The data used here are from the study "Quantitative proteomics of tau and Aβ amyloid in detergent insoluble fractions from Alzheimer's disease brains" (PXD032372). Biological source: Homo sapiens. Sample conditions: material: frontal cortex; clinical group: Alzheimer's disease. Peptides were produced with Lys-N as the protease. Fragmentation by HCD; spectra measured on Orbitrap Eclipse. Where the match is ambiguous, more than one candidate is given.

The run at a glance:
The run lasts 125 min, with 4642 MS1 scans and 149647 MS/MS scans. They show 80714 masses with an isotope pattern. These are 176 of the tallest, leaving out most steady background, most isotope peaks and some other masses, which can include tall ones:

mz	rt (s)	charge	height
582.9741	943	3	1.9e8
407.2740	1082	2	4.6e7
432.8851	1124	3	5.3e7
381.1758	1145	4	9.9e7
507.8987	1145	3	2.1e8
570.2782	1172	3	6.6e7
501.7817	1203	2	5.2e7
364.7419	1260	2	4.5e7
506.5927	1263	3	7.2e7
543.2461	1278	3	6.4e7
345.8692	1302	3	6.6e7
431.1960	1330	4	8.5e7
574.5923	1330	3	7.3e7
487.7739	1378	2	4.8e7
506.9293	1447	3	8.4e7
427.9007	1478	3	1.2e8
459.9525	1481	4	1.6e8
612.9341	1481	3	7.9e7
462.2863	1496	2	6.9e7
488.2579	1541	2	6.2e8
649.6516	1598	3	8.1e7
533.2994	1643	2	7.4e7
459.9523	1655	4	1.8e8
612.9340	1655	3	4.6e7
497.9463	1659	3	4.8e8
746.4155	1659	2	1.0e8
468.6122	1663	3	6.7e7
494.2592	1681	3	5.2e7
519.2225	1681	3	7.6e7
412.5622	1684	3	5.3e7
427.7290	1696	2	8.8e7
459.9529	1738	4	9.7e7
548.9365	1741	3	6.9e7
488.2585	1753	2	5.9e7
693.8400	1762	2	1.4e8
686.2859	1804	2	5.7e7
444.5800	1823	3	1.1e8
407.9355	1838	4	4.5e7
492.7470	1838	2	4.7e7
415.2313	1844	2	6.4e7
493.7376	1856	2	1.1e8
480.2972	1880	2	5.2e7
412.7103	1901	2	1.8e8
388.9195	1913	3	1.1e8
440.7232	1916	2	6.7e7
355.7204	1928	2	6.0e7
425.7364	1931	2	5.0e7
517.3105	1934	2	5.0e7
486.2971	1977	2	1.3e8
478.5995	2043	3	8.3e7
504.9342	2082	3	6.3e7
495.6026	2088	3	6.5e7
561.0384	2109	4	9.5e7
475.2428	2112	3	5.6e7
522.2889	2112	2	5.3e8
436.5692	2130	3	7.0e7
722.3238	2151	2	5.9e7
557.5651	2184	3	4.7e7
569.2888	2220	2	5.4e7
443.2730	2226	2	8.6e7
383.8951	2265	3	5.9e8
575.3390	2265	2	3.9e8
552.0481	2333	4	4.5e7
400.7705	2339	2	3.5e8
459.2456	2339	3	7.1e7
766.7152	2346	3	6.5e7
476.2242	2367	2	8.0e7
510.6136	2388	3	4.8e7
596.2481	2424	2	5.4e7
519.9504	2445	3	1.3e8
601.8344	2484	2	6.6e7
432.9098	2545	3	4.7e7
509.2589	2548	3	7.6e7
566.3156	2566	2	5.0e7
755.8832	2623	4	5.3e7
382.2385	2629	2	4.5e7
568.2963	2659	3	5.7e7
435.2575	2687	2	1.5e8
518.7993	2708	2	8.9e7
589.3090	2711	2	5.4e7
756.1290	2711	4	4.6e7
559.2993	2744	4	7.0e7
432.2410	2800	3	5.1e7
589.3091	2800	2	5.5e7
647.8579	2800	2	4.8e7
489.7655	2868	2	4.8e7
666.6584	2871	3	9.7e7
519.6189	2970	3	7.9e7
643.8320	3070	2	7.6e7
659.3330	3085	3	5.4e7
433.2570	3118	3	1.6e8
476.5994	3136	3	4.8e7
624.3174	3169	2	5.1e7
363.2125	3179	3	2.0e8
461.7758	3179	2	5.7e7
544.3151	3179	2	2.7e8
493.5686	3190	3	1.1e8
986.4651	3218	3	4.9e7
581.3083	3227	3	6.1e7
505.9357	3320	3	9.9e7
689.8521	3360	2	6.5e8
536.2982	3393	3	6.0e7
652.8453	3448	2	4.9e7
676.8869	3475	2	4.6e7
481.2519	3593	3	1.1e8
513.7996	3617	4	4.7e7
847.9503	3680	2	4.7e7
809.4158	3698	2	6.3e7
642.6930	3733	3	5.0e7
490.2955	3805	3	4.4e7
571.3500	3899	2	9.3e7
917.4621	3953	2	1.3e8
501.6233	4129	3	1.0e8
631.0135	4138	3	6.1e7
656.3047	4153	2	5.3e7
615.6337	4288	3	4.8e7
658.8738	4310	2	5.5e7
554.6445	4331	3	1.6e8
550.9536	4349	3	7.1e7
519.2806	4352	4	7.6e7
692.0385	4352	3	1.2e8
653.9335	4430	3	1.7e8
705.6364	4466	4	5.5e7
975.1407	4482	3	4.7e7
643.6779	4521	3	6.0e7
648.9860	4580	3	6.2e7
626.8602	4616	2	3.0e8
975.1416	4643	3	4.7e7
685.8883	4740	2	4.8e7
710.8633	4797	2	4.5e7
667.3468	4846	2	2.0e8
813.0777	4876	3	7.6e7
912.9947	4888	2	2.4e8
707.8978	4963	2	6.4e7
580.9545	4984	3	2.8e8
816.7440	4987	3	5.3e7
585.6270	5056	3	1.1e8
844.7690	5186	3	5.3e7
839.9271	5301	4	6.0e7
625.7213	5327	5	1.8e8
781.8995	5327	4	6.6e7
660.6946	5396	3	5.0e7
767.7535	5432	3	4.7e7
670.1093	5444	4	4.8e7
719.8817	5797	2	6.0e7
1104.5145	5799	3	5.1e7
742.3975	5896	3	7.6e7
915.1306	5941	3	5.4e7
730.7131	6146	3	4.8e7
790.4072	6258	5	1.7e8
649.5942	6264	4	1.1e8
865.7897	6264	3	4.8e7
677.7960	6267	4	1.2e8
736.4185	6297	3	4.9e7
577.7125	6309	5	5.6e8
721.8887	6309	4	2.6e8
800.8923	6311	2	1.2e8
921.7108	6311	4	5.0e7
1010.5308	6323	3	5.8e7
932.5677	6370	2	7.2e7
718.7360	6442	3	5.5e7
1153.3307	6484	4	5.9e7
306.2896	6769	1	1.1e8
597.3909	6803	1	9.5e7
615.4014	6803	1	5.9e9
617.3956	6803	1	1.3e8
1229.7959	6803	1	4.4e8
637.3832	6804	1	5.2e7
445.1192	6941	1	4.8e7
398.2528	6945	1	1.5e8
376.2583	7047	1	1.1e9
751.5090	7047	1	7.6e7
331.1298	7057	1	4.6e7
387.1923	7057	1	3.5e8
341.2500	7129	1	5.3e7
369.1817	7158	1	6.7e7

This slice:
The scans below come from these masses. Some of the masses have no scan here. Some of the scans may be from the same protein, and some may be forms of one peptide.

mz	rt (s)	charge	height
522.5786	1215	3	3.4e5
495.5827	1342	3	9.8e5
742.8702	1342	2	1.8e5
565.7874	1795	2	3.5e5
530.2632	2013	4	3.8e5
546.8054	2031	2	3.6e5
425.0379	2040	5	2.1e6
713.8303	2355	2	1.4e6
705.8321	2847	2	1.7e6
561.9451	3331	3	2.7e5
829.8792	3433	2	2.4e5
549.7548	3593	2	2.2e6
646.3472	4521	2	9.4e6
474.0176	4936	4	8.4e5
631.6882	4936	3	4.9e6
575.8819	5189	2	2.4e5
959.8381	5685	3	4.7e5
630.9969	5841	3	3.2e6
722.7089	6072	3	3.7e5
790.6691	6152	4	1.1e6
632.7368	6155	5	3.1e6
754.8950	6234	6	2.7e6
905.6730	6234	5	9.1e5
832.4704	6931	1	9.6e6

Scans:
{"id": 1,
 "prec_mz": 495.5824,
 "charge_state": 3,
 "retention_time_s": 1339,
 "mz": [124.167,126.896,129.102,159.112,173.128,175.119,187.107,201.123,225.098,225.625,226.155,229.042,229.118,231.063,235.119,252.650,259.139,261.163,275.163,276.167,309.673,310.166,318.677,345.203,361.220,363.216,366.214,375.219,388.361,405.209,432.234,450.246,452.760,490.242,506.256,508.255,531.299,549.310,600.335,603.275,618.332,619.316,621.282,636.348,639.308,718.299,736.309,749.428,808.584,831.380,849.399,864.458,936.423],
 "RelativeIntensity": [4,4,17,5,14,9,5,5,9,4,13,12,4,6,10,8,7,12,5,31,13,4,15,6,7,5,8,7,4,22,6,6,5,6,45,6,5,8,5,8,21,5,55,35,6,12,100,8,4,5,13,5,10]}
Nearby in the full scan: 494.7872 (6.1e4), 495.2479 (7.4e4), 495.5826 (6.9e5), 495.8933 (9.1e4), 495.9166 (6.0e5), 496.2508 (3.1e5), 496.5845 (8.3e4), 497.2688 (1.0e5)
Peak labels: 175.119 y1 +R, 276.167 y2 +T, 405.209 y3 +E, 506.256 y4 +T, 621.282 y5 +D, 736.309 y6 +N(+0.98), 849.399 y7 +L, 936.423 y8 +S, 226.155 b2 +KP, 363.216 b3 +H, 450.246 b4 +S, 225.625 b4²⁺, 549.310 b5 +V, 275.163 b5²⁺, 636.348 b6 +S, 318.677 b6²⁺, 749.428 b7 +L, 375.219 b7²⁺, 864.458 b8 +N(+0.98), 490.242 b9²⁺ +D, 259.139 y2-NH3, 603.275 y5-H2O, 718.299 y6-H2O, 831.380 y7-H2O, 345.203 b3-H2O, 432.234 b4-H2O, 531.299 b5-H2O, 618.332 b6-H2O, 619.316 b6-NH3, 309.673 b6-H2O²⁺, 310.166 b6-NH3²⁺, 366.214 b7-H2O²⁺, 159.112 int(SV-CO), 173.128 int(SL-CO), 187.107 int(SV), 201.123 int(SL), 225.098 int(HS), 229.118 int(LN(+0.98)), 231.063 int(N(+0.98)D), 235.119 int(PH), 508.255 int(PHSVS)
Potential peptides: {"KPHSVSLN(+0.98)DTETR": "secure, 99%"}

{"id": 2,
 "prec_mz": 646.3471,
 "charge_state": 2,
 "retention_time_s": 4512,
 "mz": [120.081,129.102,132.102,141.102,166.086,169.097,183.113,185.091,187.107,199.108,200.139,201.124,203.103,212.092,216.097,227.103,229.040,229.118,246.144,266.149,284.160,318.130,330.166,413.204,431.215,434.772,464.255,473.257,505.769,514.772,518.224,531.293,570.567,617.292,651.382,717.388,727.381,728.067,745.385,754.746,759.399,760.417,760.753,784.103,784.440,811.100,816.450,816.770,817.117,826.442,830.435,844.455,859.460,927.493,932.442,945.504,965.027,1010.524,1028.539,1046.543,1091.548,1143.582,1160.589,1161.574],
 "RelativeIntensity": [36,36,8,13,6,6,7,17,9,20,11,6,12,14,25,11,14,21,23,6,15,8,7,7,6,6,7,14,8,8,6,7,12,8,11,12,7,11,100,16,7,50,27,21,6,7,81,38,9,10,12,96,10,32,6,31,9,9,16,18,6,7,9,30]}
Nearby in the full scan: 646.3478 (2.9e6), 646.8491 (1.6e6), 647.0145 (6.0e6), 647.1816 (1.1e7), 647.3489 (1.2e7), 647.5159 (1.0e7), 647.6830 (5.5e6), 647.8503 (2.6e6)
Peak labels: 132.102 y1 +L, 246.144 y2 +N, 531.293 b5, 745.385 b7 +DV, 844.455 b8 +V, 945.504 b9 +T, 473.257 b9²⁺, 1046.543 b10 +T, 1160.589 b11 +N, 229.118 y2-NH3, 330.166 y3-NH3, 431.215 y4-NH3, 169.097 b2-NH3, 266.149 b3-NH3, 727.381 b7-H2O, 826.442 b8-H2O, 927.493 b9-H2O, 464.255 b9-H2O²⁺, 1028.539 b10-H2O, 514.772 b10-H2O²⁺, 717.388 a7, 183.113 int(VT-H2O), 185.091 int(TT-H2O), 201.124 int(VT), 203.103 int(TT), 216.097 int(TN), 120.081 imm F
Potential peptides: {"KGPFTDVVTTNL": "secure, 99%"}

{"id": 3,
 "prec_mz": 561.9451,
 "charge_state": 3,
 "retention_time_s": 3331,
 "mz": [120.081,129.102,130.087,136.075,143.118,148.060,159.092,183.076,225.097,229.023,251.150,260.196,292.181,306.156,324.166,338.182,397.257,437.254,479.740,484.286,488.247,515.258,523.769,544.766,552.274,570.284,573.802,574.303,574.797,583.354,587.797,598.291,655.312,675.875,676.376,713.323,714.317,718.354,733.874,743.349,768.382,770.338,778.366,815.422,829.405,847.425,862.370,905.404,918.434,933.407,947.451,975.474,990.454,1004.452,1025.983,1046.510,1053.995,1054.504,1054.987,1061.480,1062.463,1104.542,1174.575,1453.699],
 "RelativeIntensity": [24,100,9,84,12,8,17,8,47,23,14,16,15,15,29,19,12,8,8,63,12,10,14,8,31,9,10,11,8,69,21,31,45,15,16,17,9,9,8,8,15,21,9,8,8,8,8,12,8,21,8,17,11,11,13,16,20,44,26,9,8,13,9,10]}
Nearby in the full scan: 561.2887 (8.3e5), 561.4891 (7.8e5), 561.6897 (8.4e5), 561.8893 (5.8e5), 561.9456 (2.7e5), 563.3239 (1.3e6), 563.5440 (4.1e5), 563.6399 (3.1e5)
Peak labels: 947.451 y8, 1046.510 y9 +V, 1174.575 y10 +Q, 847.425 b7-H2O, 975.474 b8-H2O, 488.247 b8-H2O²⁺, 136.075 imm Y
Potential peptides: {"KMSYQVQQAINTC(+57.02)L": "uncertain, 55%"}

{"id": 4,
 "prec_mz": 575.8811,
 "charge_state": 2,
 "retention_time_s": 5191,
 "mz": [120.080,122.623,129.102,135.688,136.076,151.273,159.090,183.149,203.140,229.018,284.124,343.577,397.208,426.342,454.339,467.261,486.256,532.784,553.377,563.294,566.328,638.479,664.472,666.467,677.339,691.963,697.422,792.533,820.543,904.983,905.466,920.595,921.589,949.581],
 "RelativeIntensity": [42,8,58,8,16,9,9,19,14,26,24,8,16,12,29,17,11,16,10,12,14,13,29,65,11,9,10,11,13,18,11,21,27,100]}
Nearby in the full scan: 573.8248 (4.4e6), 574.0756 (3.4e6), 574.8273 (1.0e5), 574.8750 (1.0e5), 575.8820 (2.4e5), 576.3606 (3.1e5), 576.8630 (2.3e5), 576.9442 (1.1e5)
Peak labels: 697.422 y6, 454.339 b4, 664.472 b6 +PI, 792.533 b7 +Q, 920.595 b8 +Q, 426.342 a4
Potential peptides: {"KILVPIQQVL": "probable, 90%"}

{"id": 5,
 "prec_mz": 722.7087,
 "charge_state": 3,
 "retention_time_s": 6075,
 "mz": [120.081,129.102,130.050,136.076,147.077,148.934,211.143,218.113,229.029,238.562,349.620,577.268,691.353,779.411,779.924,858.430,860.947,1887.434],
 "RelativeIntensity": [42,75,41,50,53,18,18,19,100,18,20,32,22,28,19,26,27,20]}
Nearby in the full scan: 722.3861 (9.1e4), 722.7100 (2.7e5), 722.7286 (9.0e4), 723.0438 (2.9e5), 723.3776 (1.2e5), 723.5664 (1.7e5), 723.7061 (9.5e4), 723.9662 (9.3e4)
Peak labels: 147.077 y1 +Q, 218.113 y2 +A, 577.268 b5, 858.430 b8 +PAI, 779.411 b14²⁺, 860.947 b15²⁺ +Y, 130.050 y1-NH3, 211.143 int(PL), 120.081 imm F, 136.076 imm Y
Potential peptides: {"KEGFDPAIVKDPLFYLDAQ": "probable, 90%"}

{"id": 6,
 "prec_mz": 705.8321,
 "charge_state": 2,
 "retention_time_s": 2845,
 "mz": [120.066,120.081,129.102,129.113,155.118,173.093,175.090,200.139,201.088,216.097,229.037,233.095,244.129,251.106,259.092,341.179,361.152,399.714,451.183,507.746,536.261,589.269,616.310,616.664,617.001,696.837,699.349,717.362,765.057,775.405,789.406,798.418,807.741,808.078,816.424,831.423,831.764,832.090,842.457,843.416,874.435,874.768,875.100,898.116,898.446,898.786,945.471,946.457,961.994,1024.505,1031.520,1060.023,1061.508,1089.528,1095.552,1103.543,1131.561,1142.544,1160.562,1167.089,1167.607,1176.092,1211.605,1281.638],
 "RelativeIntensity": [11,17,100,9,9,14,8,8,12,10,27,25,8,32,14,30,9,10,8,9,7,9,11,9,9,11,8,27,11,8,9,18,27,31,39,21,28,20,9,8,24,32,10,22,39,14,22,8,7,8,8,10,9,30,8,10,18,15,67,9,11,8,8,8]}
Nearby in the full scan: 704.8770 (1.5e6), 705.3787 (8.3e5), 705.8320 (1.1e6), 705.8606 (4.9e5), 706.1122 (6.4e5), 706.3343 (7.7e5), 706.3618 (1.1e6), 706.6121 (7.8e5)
Peak labels: 120.066 y1 +T, 251.106 y2 +M, 616.310 b5, 717.362 b6 +T, 816.424 b7 +V, 945.471 b8 +E, 1089.528 b10 +SG, 1160.562 b11 +A, 233.095 y2-H2O, 361.152 y4-H2O, 699.349 b6-H2O, 798.418 b7-H2O, 399.714 b7-H2O²⁺, 507.746 b9-H2O²⁺, 536.261 b10-H2O²⁺, 1142.544 b11-H2O, 696.837 precursor-H2O²⁺, 216.097 int(SGA)
Potential peptides: {"KVC(+57.02)VETVESGAMT": "secure, 99%"}

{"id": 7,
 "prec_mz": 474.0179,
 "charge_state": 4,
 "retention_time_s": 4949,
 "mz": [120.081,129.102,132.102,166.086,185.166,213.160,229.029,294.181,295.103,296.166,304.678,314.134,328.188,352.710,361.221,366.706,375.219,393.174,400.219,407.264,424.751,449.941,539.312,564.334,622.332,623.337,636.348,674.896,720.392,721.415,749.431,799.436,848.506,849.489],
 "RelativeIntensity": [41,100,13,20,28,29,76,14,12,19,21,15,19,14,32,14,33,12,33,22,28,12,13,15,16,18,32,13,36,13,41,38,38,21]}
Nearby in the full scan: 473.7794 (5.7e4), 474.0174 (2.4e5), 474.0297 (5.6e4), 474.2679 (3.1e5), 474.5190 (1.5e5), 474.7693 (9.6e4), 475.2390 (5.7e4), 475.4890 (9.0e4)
Peak labels: 166.086 y1 +F, 294.181 y2 +K, 407.264 y3 +L, 623.337 y5 +TD, 720.392 y6 +P, 636.348 b5, 749.431 b6 +L, 375.219 b6²⁺, 848.506 b7 +V, 424.751 b7²⁺, 799.436 y7-H2O, 400.219 y7-H2O²⁺, 366.706 b6-NH3²⁺, 185.166 int(LV-CO), 213.160 int(LV), 314.134 int(PTD), 328.188 int(VLD), 120.081 imm F
Potential peptides: {"KHEQILVLDPPTDLKF": "secure, 99%"}

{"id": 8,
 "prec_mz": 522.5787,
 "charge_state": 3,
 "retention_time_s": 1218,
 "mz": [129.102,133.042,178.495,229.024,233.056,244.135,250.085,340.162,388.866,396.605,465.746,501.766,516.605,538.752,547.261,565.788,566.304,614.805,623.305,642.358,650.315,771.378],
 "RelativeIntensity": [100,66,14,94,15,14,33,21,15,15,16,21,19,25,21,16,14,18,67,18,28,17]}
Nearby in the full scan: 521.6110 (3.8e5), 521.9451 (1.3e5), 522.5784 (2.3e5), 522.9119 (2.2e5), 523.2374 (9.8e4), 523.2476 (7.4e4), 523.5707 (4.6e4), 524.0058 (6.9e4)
Peak labels: 250.085 y2 +C(+57.02)A, 501.766 b9²⁺, 565.788 b10²⁺ +Q, 623.305 b11²⁺ +D, 614.805 b11-NH3²⁺, 650.315 b12-NH3²⁺, 133.042 imm C(cam)
Potential peptides: {"KELRGTESTQDAC(+57.02)A": "probable, 90%"}

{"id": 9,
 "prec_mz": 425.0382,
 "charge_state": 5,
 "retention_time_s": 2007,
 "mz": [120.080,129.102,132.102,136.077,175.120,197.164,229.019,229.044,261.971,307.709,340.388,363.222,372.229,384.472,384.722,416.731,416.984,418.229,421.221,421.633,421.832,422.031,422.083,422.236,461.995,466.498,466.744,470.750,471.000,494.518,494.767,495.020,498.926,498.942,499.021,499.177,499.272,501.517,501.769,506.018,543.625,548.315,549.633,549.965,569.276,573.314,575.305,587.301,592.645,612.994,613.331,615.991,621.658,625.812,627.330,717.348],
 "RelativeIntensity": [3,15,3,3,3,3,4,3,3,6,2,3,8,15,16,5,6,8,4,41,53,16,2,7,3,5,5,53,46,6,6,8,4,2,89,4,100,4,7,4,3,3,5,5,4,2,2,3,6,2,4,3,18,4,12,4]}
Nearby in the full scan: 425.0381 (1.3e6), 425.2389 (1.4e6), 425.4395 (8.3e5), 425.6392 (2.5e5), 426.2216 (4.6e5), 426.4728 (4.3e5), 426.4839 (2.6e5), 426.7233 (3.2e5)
Peak labels: 175.120 y1 +R, 307.709 y5²⁺, 372.229 y6²⁺ +E, 627.330 y15³⁺, 587.301 b5, 363.222 y6-H2O²⁺, 499.272 y8-NH3²⁺, 421.633 precursor-NH3⁵⁺, 421.832 precursor-NH3⁵⁺ isotope, 422.031 precursor-NH3⁵⁺ 2nd isotope
Potential peptides: {"KLSEENRHLRDEGLRLR": "probable, 90%"}

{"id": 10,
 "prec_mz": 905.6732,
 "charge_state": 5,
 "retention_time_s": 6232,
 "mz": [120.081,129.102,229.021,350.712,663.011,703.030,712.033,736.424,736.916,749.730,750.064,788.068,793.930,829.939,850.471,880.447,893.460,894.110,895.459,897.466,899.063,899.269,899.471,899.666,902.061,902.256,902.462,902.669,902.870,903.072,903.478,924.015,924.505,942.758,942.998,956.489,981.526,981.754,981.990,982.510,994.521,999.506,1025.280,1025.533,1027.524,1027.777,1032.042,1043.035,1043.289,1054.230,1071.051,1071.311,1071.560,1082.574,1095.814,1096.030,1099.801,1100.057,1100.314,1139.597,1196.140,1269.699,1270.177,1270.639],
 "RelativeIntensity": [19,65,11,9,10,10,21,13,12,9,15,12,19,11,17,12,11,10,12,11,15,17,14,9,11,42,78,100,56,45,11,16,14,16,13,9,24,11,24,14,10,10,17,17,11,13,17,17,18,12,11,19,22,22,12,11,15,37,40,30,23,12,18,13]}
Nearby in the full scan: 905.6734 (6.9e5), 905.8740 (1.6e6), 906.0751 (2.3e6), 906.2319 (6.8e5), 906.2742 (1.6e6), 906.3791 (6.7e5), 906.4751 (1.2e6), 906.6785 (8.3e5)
Peak labels: 350.712 y6²⁺, 736.424 y13²⁺, 793.930 y14²⁺ +D, 850.471 y15²⁺ +L, 924.015 y16²⁺ +F, 981.526 y17²⁺ +D, 1032.042 y18²⁺ +T, 1082.574 y19²⁺ +T, 1139.597 y20²⁺ +N, 1196.140 y21²⁺ +L, 895.459 b8, 663.011 b18³⁺, 712.033 b19³⁺ +F, 749.730 b20³⁺ +L, 893.460 b24³⁺, 1025.533 y9-NH3, 902.061 precursor-H2O⁵⁺, 902.256 precursor-NH3⁵⁺, 120.081 imm F, 750.064 b20³⁺ isotope, 902.462 precursor-NH3⁵⁺ isotope, 902.669 precursor-NH3⁵⁺ 2nd isotope, 902.870 precursor-NH3⁵⁺ 3rd isotope
Potential peptides: {"KDLAGC(+57.02)IHGLSNVKLNEHFLNTTDFLDTIKSNLDRALGRQ": "probable, 90%"}

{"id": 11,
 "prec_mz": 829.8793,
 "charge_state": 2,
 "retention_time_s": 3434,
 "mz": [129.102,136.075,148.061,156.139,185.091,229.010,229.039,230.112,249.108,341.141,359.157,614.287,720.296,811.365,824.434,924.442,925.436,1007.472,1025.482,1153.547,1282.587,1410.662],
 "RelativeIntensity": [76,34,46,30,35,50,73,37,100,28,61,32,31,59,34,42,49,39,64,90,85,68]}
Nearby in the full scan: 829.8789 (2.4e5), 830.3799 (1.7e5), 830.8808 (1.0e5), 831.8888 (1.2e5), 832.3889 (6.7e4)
Peak labels: 148.061 y1 +E, 249.108 y2 +T, 185.091 b2 +(+42.01)-AA, 811.365 b7, 924.442 b8 +L, 1025.482 b9 +T, 1153.547 b10 +Q, 1282.587 b11 +E, 1410.662 b12 +Q, 359.157 y3-H2O, 1007.472 b9-H2O, 230.112 int(TQ)
Potential peptides: {"(+42.01)-AAPEERDLTQEQTE": "secure, 99%"}

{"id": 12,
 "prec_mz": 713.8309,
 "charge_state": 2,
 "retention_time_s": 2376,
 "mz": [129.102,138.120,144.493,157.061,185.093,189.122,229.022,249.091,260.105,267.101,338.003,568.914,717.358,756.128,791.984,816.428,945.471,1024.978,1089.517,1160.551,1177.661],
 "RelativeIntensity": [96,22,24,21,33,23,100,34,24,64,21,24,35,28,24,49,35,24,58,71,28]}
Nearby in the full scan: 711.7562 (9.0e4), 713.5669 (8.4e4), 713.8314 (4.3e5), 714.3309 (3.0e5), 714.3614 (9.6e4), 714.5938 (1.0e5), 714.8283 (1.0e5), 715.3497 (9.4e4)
Relative to scan 6, the neutral mass is about 16.00 Da heavier. Recurring here: scan 6's b6, b7, b8, b10 and b11. Moved by the same mass: that scan's y2 to 267.101.
Peak labels: 267.101 y2 +M(+15.99)T, 717.358 b6, 816.428 b7 +V, 945.471 b8 +E, 1089.517 b10 +SG, 1160.551 b11 +A, 249.091 y2-H2O, 260.105 int(VC(+57.02))
Potential peptides: {"KVC(+57.02)VETVESGAM(+15.99)T": "probable, 90%"}

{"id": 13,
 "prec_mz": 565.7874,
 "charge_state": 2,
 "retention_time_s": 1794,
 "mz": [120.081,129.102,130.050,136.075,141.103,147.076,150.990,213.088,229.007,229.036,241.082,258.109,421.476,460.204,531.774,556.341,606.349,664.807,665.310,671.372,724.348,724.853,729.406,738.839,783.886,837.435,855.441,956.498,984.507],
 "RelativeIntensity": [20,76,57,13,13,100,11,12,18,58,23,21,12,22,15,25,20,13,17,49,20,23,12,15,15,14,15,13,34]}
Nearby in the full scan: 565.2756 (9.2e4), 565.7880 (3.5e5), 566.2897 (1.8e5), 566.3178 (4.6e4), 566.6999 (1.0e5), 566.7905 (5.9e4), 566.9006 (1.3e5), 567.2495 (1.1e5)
Peak labels: 147.076 y1 +Q, 460.204 y4 +PSE, 556.341 b5, 671.372 b6 +D, 855.441 b8 +PS, 984.507 b9 +E, 130.050 y1-NH3, 258.109 y2-H2O, 837.435 b8-H2O, 956.498 a9, 213.088 int(DP)
Potential peptides: {"KSVQIDPSEQ": "probable, 90%"}

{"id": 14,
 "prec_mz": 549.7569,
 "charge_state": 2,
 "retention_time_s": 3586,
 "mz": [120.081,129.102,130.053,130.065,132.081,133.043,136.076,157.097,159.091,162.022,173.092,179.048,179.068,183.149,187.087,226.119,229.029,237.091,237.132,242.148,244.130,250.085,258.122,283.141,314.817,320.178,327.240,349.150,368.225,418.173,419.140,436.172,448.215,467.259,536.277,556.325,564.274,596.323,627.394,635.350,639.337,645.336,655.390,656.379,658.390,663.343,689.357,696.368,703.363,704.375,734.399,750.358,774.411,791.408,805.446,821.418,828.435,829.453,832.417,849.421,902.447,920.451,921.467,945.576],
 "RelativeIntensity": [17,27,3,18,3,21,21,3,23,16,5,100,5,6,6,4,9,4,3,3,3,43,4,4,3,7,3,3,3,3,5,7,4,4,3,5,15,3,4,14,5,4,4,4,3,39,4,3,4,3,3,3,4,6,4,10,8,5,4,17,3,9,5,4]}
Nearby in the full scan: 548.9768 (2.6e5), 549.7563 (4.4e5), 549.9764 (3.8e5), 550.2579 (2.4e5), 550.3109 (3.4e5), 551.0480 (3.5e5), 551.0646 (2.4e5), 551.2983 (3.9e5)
Peak labels: 179.048 y1 +C(+57.02), 250.085 y2 +A, 564.274 b6, 663.343 b7 +V, 849.421 b8 +W, 920.451 b9 +A, 645.336 b7-H2O, 902.447 b9-H2O, 536.277 a6, 635.350 a7, 258.122 int(WA), 349.150 int(SGGF), 120.081 imm F, 133.043 imm C(cam), 159.091 imm W
Potential peptides: {"KSSGGFVWAC(+57.02)": "probable, 90%"}

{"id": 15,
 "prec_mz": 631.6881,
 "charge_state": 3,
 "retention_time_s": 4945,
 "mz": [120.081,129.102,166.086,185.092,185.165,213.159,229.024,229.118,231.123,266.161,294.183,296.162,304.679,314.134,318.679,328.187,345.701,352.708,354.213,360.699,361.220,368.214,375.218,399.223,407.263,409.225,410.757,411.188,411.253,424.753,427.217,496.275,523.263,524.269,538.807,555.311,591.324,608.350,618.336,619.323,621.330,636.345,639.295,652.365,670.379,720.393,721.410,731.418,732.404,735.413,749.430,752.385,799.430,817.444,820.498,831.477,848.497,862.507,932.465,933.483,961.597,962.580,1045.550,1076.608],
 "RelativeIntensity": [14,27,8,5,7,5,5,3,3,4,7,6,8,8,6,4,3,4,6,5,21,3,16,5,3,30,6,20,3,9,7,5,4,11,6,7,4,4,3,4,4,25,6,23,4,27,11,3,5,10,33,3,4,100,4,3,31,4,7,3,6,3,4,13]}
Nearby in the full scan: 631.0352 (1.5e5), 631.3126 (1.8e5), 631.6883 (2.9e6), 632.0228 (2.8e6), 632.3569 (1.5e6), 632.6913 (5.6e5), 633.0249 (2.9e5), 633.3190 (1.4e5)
Same neutral mass as scan 7, in a different charge state and at about the same time. The peaks in common include that scan's b6, b6²⁺, b7, b7²⁺, y1, y2, y3 and y6.
Peak labels: 166.086 y1 +F, 294.183 y2 +K, 407.263 y3 +L, 720.393 y6 +PTD, 360.699 y6²⁺, 817.444 y7 +P, 409.225 y7²⁺, 932.465 y8 +D, 1045.550 y9 +L, 266.161 b2 +KH, 523.263 b4 +EQ, 636.345 b5 +I, 318.679 b5²⁺, 749.430 b6 +L, 375.218 b6²⁺, 848.497 b7 +V, 424.753 b7²⁺, 1076.608 b9 +LD, 538.807 b9²⁺, 799.430 y7-H2O, 618.336 b5-H2O, 619.323 b5-NH3, 731.418 b6-H2O, 732.404 b6-NH3, 831.477 b7-NH3, 608.350 a5, 820.498 a7, 185.165 int(LV-CO), 213.159 int(LV), 229.118 int(LD), 296.162 int(PPT), 314.134 int(PTD), 328.187 int(VLD), 411.188 int(DPPT), 427.217 int(PTDL), 524.269 int(PPTDL), 555.311 int(PTDLK), 652.365 int(PPTDLK), 120.081 imm F
Potential peptides: {"KHEQILVLDPPTDLKF": "secure, 99%"}

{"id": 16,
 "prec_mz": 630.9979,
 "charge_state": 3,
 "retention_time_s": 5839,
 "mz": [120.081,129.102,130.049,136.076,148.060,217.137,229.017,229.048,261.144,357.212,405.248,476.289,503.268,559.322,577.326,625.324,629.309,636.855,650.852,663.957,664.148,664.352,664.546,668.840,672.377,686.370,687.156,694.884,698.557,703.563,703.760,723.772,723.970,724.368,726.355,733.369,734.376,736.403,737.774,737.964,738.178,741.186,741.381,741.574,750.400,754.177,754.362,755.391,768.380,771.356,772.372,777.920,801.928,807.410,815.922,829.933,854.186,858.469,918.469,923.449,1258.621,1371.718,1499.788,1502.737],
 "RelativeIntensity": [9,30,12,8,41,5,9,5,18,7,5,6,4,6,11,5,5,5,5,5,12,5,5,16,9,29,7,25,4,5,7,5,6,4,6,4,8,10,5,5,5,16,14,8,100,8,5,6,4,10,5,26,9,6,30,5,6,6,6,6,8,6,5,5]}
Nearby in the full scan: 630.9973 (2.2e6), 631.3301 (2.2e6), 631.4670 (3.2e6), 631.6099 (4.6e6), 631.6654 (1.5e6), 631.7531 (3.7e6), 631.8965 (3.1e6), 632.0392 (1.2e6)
Peak labels: 148.060 y1 +E, 261.144 y2 +L, 357.212 b3 +KLD, 771.356 b7, 577.326 b10²⁺ +LIR, 650.852 b11²⁺ +F, 1371.718 b12 +A, 686.370 b12²⁺, 1499.788 b13 +Q, 750.400 b13²⁺, 815.922 b14²⁺ +M, 130.049 y1-H2O, 807.410 b14-NH3²⁺, 625.324 precursor-NH3³⁺, 503.268 int(RFAQ), 120.081 imm F
Potential peptides: {"KLDGNQDLIRFAQMLE": "secure, 99%"}

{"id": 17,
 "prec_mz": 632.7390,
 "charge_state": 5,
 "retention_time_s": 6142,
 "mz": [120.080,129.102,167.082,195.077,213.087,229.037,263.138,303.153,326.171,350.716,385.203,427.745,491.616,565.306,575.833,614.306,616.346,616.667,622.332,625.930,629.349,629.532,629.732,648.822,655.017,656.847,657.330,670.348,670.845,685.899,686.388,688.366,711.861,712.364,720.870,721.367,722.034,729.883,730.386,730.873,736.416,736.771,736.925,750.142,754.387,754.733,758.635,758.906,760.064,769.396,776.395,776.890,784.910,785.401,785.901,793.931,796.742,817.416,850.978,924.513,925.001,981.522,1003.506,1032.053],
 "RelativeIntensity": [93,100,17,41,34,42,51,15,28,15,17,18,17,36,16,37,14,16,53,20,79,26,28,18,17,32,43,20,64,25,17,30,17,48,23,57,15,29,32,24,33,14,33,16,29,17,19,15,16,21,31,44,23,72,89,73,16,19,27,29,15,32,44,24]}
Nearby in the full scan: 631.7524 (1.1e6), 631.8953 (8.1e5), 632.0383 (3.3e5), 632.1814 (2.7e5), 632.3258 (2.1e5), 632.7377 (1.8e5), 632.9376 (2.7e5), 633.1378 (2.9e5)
Compared with scan 10, the neutral mass is about 1364.67 Da lighter. Recurring here: scan 10's y6²⁺, y13²⁺, y14²⁺, y17²⁺ and y18²⁺.
Peak labels: 350.716 y6²⁺, 565.306 y10²⁺, 629.349 y11²⁺ +K, 685.899 y12²⁺ +I, 736.416 y13²⁺ +T, 793.931 y14²⁺ +D, 616.346 y16³⁺ +FL, 981.522 y17²⁺ +D, 1032.053 y18²⁺ +T, 688.366 y18³⁺, 760.064 y20³⁺ +NT, 622.332 b5, 769.396 b6 +F, 385.203 b6²⁺, 657.330 b11²⁺, 730.873 b12²⁺ +F, 303.153 b5-NH3²⁺, 648.822 b11-NH3²⁺, 120.080 imm F
Potential peptides: {"KLNEHFLNTTDFLDTIKSNLDRALGRQ": "secure, 99%"}

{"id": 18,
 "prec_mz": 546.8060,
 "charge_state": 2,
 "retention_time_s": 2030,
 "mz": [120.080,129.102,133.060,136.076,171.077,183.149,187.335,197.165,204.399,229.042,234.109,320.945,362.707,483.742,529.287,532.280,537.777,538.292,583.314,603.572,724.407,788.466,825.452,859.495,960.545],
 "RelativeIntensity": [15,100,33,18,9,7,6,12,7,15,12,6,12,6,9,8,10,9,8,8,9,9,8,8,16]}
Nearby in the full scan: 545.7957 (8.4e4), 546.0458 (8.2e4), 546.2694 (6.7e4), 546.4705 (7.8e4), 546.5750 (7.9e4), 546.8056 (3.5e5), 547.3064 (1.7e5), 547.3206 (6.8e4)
Peak labels: 133.060 y1 +N, 234.109 y2 +T, 788.466 b7, 859.495 b8 +A, 960.545 b9 +T, 538.292 precursor-NH3²⁺, 120.080 imm F
Potential peptides: {"KGVKFIDATN": "probable, 90%"}

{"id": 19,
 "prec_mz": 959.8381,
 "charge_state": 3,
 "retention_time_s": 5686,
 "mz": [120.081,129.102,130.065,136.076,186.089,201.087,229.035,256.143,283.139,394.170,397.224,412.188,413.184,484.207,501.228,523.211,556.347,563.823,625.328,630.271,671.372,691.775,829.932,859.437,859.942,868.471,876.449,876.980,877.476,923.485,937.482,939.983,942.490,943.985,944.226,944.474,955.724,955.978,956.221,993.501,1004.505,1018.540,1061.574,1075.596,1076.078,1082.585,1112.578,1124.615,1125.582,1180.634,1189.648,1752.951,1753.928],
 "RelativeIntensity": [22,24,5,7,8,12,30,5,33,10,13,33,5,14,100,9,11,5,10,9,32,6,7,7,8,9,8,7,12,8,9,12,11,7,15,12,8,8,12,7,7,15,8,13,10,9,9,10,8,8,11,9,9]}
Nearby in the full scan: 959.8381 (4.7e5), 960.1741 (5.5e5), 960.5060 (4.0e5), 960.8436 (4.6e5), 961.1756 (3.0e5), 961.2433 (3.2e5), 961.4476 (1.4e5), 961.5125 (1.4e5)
Peak labels: 501.228 y5, 630.271 y6 +E, 556.347 b5, 671.372 b6 +D, 1112.578 b10, 1752.951 b16, 876.980 b16²⁺, 1018.540 b18²⁺ +PW, 1124.615 b20²⁺ +IV, 201.087 y2-H2O, 484.207 y5-NH3, 868.471 b16-NH3²⁺, 1180.634 b21-NH3²⁺, 283.139 int(PGQ), 397.224 int(LPW), 877.476 b16²⁺ isotope
Potential peptides: {"KSVQIDPSEQKTLANLPWIVEPGQEA": "probable, 90%"}

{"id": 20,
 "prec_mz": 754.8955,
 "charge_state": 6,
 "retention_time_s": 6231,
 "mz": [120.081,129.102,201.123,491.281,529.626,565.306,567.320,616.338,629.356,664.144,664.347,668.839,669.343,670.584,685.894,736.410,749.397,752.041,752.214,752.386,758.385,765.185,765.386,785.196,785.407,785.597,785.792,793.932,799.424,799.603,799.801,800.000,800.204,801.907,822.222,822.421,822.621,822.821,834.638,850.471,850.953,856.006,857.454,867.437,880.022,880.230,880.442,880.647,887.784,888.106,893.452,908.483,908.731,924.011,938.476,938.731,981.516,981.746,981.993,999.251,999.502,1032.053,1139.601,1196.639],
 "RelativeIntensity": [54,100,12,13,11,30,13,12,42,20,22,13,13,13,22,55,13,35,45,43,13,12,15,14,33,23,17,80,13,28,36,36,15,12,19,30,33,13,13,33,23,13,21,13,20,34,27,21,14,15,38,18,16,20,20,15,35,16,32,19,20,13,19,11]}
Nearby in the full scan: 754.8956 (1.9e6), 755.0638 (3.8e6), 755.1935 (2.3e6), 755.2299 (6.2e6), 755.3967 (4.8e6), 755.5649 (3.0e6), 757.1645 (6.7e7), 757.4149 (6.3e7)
The same neutral mass as scan 10, in a different charge state and at about the same time. Shared peaks include scan 10's b24³⁺, y13²⁺, y14²⁺, y15²⁺, y16²⁺, y17²⁺, y18²⁺ and y20²⁺.
Peak labels: 565.306 y10²⁺, 629.356 y11²⁺ +K, 685.894 y12²⁺ +I, 736.410 y13²⁺ +T, 491.281 y13³⁺, 793.932 y14²⁺ +D, 529.626 y14³⁺, 850.471 y15²⁺ +L, 567.320 y15³⁺, 924.011 y16²⁺ +F, 616.338 y16³⁺, 981.516 y17²⁺ +D, 1032.053 y18²⁺ +T, 1139.601 y20²⁺ +NT, 758.385 b7, 893.452 b24³⁺, 785.407 y14-NH3²⁺, 120.081 imm F
Potential peptides: {"KDLAGC(+57.02)IHGLSNVKLNEHFLNTTDFLDTIKSNLDRALGRQ": "probable, 90%"}

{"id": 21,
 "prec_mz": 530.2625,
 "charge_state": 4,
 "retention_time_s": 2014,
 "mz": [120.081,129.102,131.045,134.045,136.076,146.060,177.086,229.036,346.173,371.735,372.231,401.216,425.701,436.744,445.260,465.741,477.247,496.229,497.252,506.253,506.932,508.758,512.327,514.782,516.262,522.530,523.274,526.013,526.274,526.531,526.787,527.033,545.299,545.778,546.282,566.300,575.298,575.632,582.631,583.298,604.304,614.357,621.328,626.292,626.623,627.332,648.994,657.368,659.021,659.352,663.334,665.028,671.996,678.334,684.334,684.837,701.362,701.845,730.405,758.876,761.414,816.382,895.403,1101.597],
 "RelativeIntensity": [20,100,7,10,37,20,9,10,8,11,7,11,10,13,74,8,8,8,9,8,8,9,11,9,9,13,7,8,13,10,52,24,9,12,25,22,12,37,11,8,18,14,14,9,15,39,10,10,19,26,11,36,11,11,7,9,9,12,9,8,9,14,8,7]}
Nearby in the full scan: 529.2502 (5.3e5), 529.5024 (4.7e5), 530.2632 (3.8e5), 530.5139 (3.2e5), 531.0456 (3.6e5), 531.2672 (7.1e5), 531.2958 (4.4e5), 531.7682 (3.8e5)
Peak labels: 134.045 y1 +D, 604.304 y6, 701.362 y13²⁺, 758.876 y14²⁺ +D, 506.253 y14³⁺, 816.382 y15²⁺ +D, 895.403 y17²⁺ +SA, 626.292 y18³⁺ +S, 684.334 b13²⁺, 496.229 y10-H2O²⁺, 545.778 y11-H2O²⁺, 546.282 b10-H2O²⁺, 526.013 precursor-NH3⁴⁺, 120.081 imm F, 626.623 y18³⁺ isotope, 684.837 b13²⁺ isotope
Potential peptides: {"KLSSADDHRVNSGFGRGLSD": "probable, 90%"}

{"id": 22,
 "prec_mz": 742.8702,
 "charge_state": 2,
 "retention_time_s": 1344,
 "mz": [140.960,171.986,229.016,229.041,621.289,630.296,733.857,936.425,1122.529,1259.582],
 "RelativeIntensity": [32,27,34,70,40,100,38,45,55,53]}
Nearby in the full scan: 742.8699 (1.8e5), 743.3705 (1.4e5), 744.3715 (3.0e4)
Peak labels: 621.289 y5, 936.425 y8 +SLN(+0.98), 1122.529 y10 +SV, 1259.582 y11 +H, 630.296 y11²⁺, 733.857 precursor-H2O²⁺
Potential peptides: {"KPHSVSLN(+0.98)DTETR": "probable, 90%"}

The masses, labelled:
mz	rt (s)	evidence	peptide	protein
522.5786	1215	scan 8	KELRGTESTQDAC(+57.02)A	ANKS1B (or a close relative)
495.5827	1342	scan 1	KPHSVSLN(+0.98)DTETR	VAPA
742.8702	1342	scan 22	KPHSVSLN(+0.98)DTETR	VAPA
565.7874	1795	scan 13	KSVQIDPSEQ	ANKS1B (or a close relative)
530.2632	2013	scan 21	KLSSADDHRVNSGFGRGLSD	HSPA13
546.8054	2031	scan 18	KGVKFIDATN	ANKS1B (or a close relative)
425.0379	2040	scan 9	KLSEENRHLRDEGLRLR	VAPA
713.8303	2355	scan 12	KVC(+57.02)VETVESGAM(+15.99)T	IDH2
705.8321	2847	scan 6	KVC(+57.02)VETVESGAMT	IDH2
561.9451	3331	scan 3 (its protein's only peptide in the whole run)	KMSYQVQQAINTC(+57.02)L (uncertain)	NIPBL, if the peptide is right (rests on one peptide)
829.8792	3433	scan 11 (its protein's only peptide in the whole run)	(+42.01)-AAPEERDLTQEQTE	FAF2 (rests on one peptide)
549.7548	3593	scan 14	KSSGGFVWAC(+57.02)	IDH2
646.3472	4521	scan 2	KGPFTDVVTTNL	VAPA
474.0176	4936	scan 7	KHEQILVLDPPTDLKF	VAPA
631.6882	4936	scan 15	KHEQILVLDPPTDLKF	VAPA
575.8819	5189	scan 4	KILVPIQQVL	HSPA13
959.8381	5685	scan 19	KSVQIDPSEQKTLANLPWIVEPGQEA	ANKS1B (or a close relative)
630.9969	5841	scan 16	KLDGNQDLIRFAQMLE	IDH2
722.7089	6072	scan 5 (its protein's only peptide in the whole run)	KEGFDPAIVKDPLFYLDAQ	SLC27A4 (rests on one peptide)
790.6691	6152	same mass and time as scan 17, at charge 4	KLNEHFLNTTDFLDTIKSNLDRALGRQ	IDH2
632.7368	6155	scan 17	KLNEHFLNTTDFLDTIKSNLDRALGRQ	IDH2
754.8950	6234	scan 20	KDLAGC(+57.02)IHGLSNVKLNEHFLNTTDFLDTIKSNLDRALGRQ	IDH2
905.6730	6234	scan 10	KDLAGC(+57.02)IHGLSNVKLNEHFLNTTDFLDTIKSNLDRALGRQ	IDH2
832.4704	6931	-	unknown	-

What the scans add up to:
- Scans 1, 2, 7, 9, 15 and 22: 4 peptides of Vesicle-associated membrane protein-associated protein A (VAPA, Q9P0L0). These scans cover residues 10-37, 161-173 and 188-204 of its 249 residues.
- Scans 4 and 21: 2 peptides of Heat shock 70 kDa protein 13 (HSPA13, P48723). These scans cover residues 332-351 and 380-389 of its 471 residues.
- Scans 6, 10, 12, 14, 16, 17 and 20: 5 peptides of Isocitrate dehydrogenase [NADP], mitochondrial (IDH2, P48735). These scans cover residues 299-308 and 384-452 of its 452 residues.
- Scans 8, 13, 18 and 19: 4 peptides of Isoform 2 of Ankyrin repeat and sterile alpha motif domain-containing protein 1B (ANKS1B, Q7Z6G8-2). These scans cover residues 239-252, 278-287 and 388-413 of its 426 residues. Each could also come from a close relative.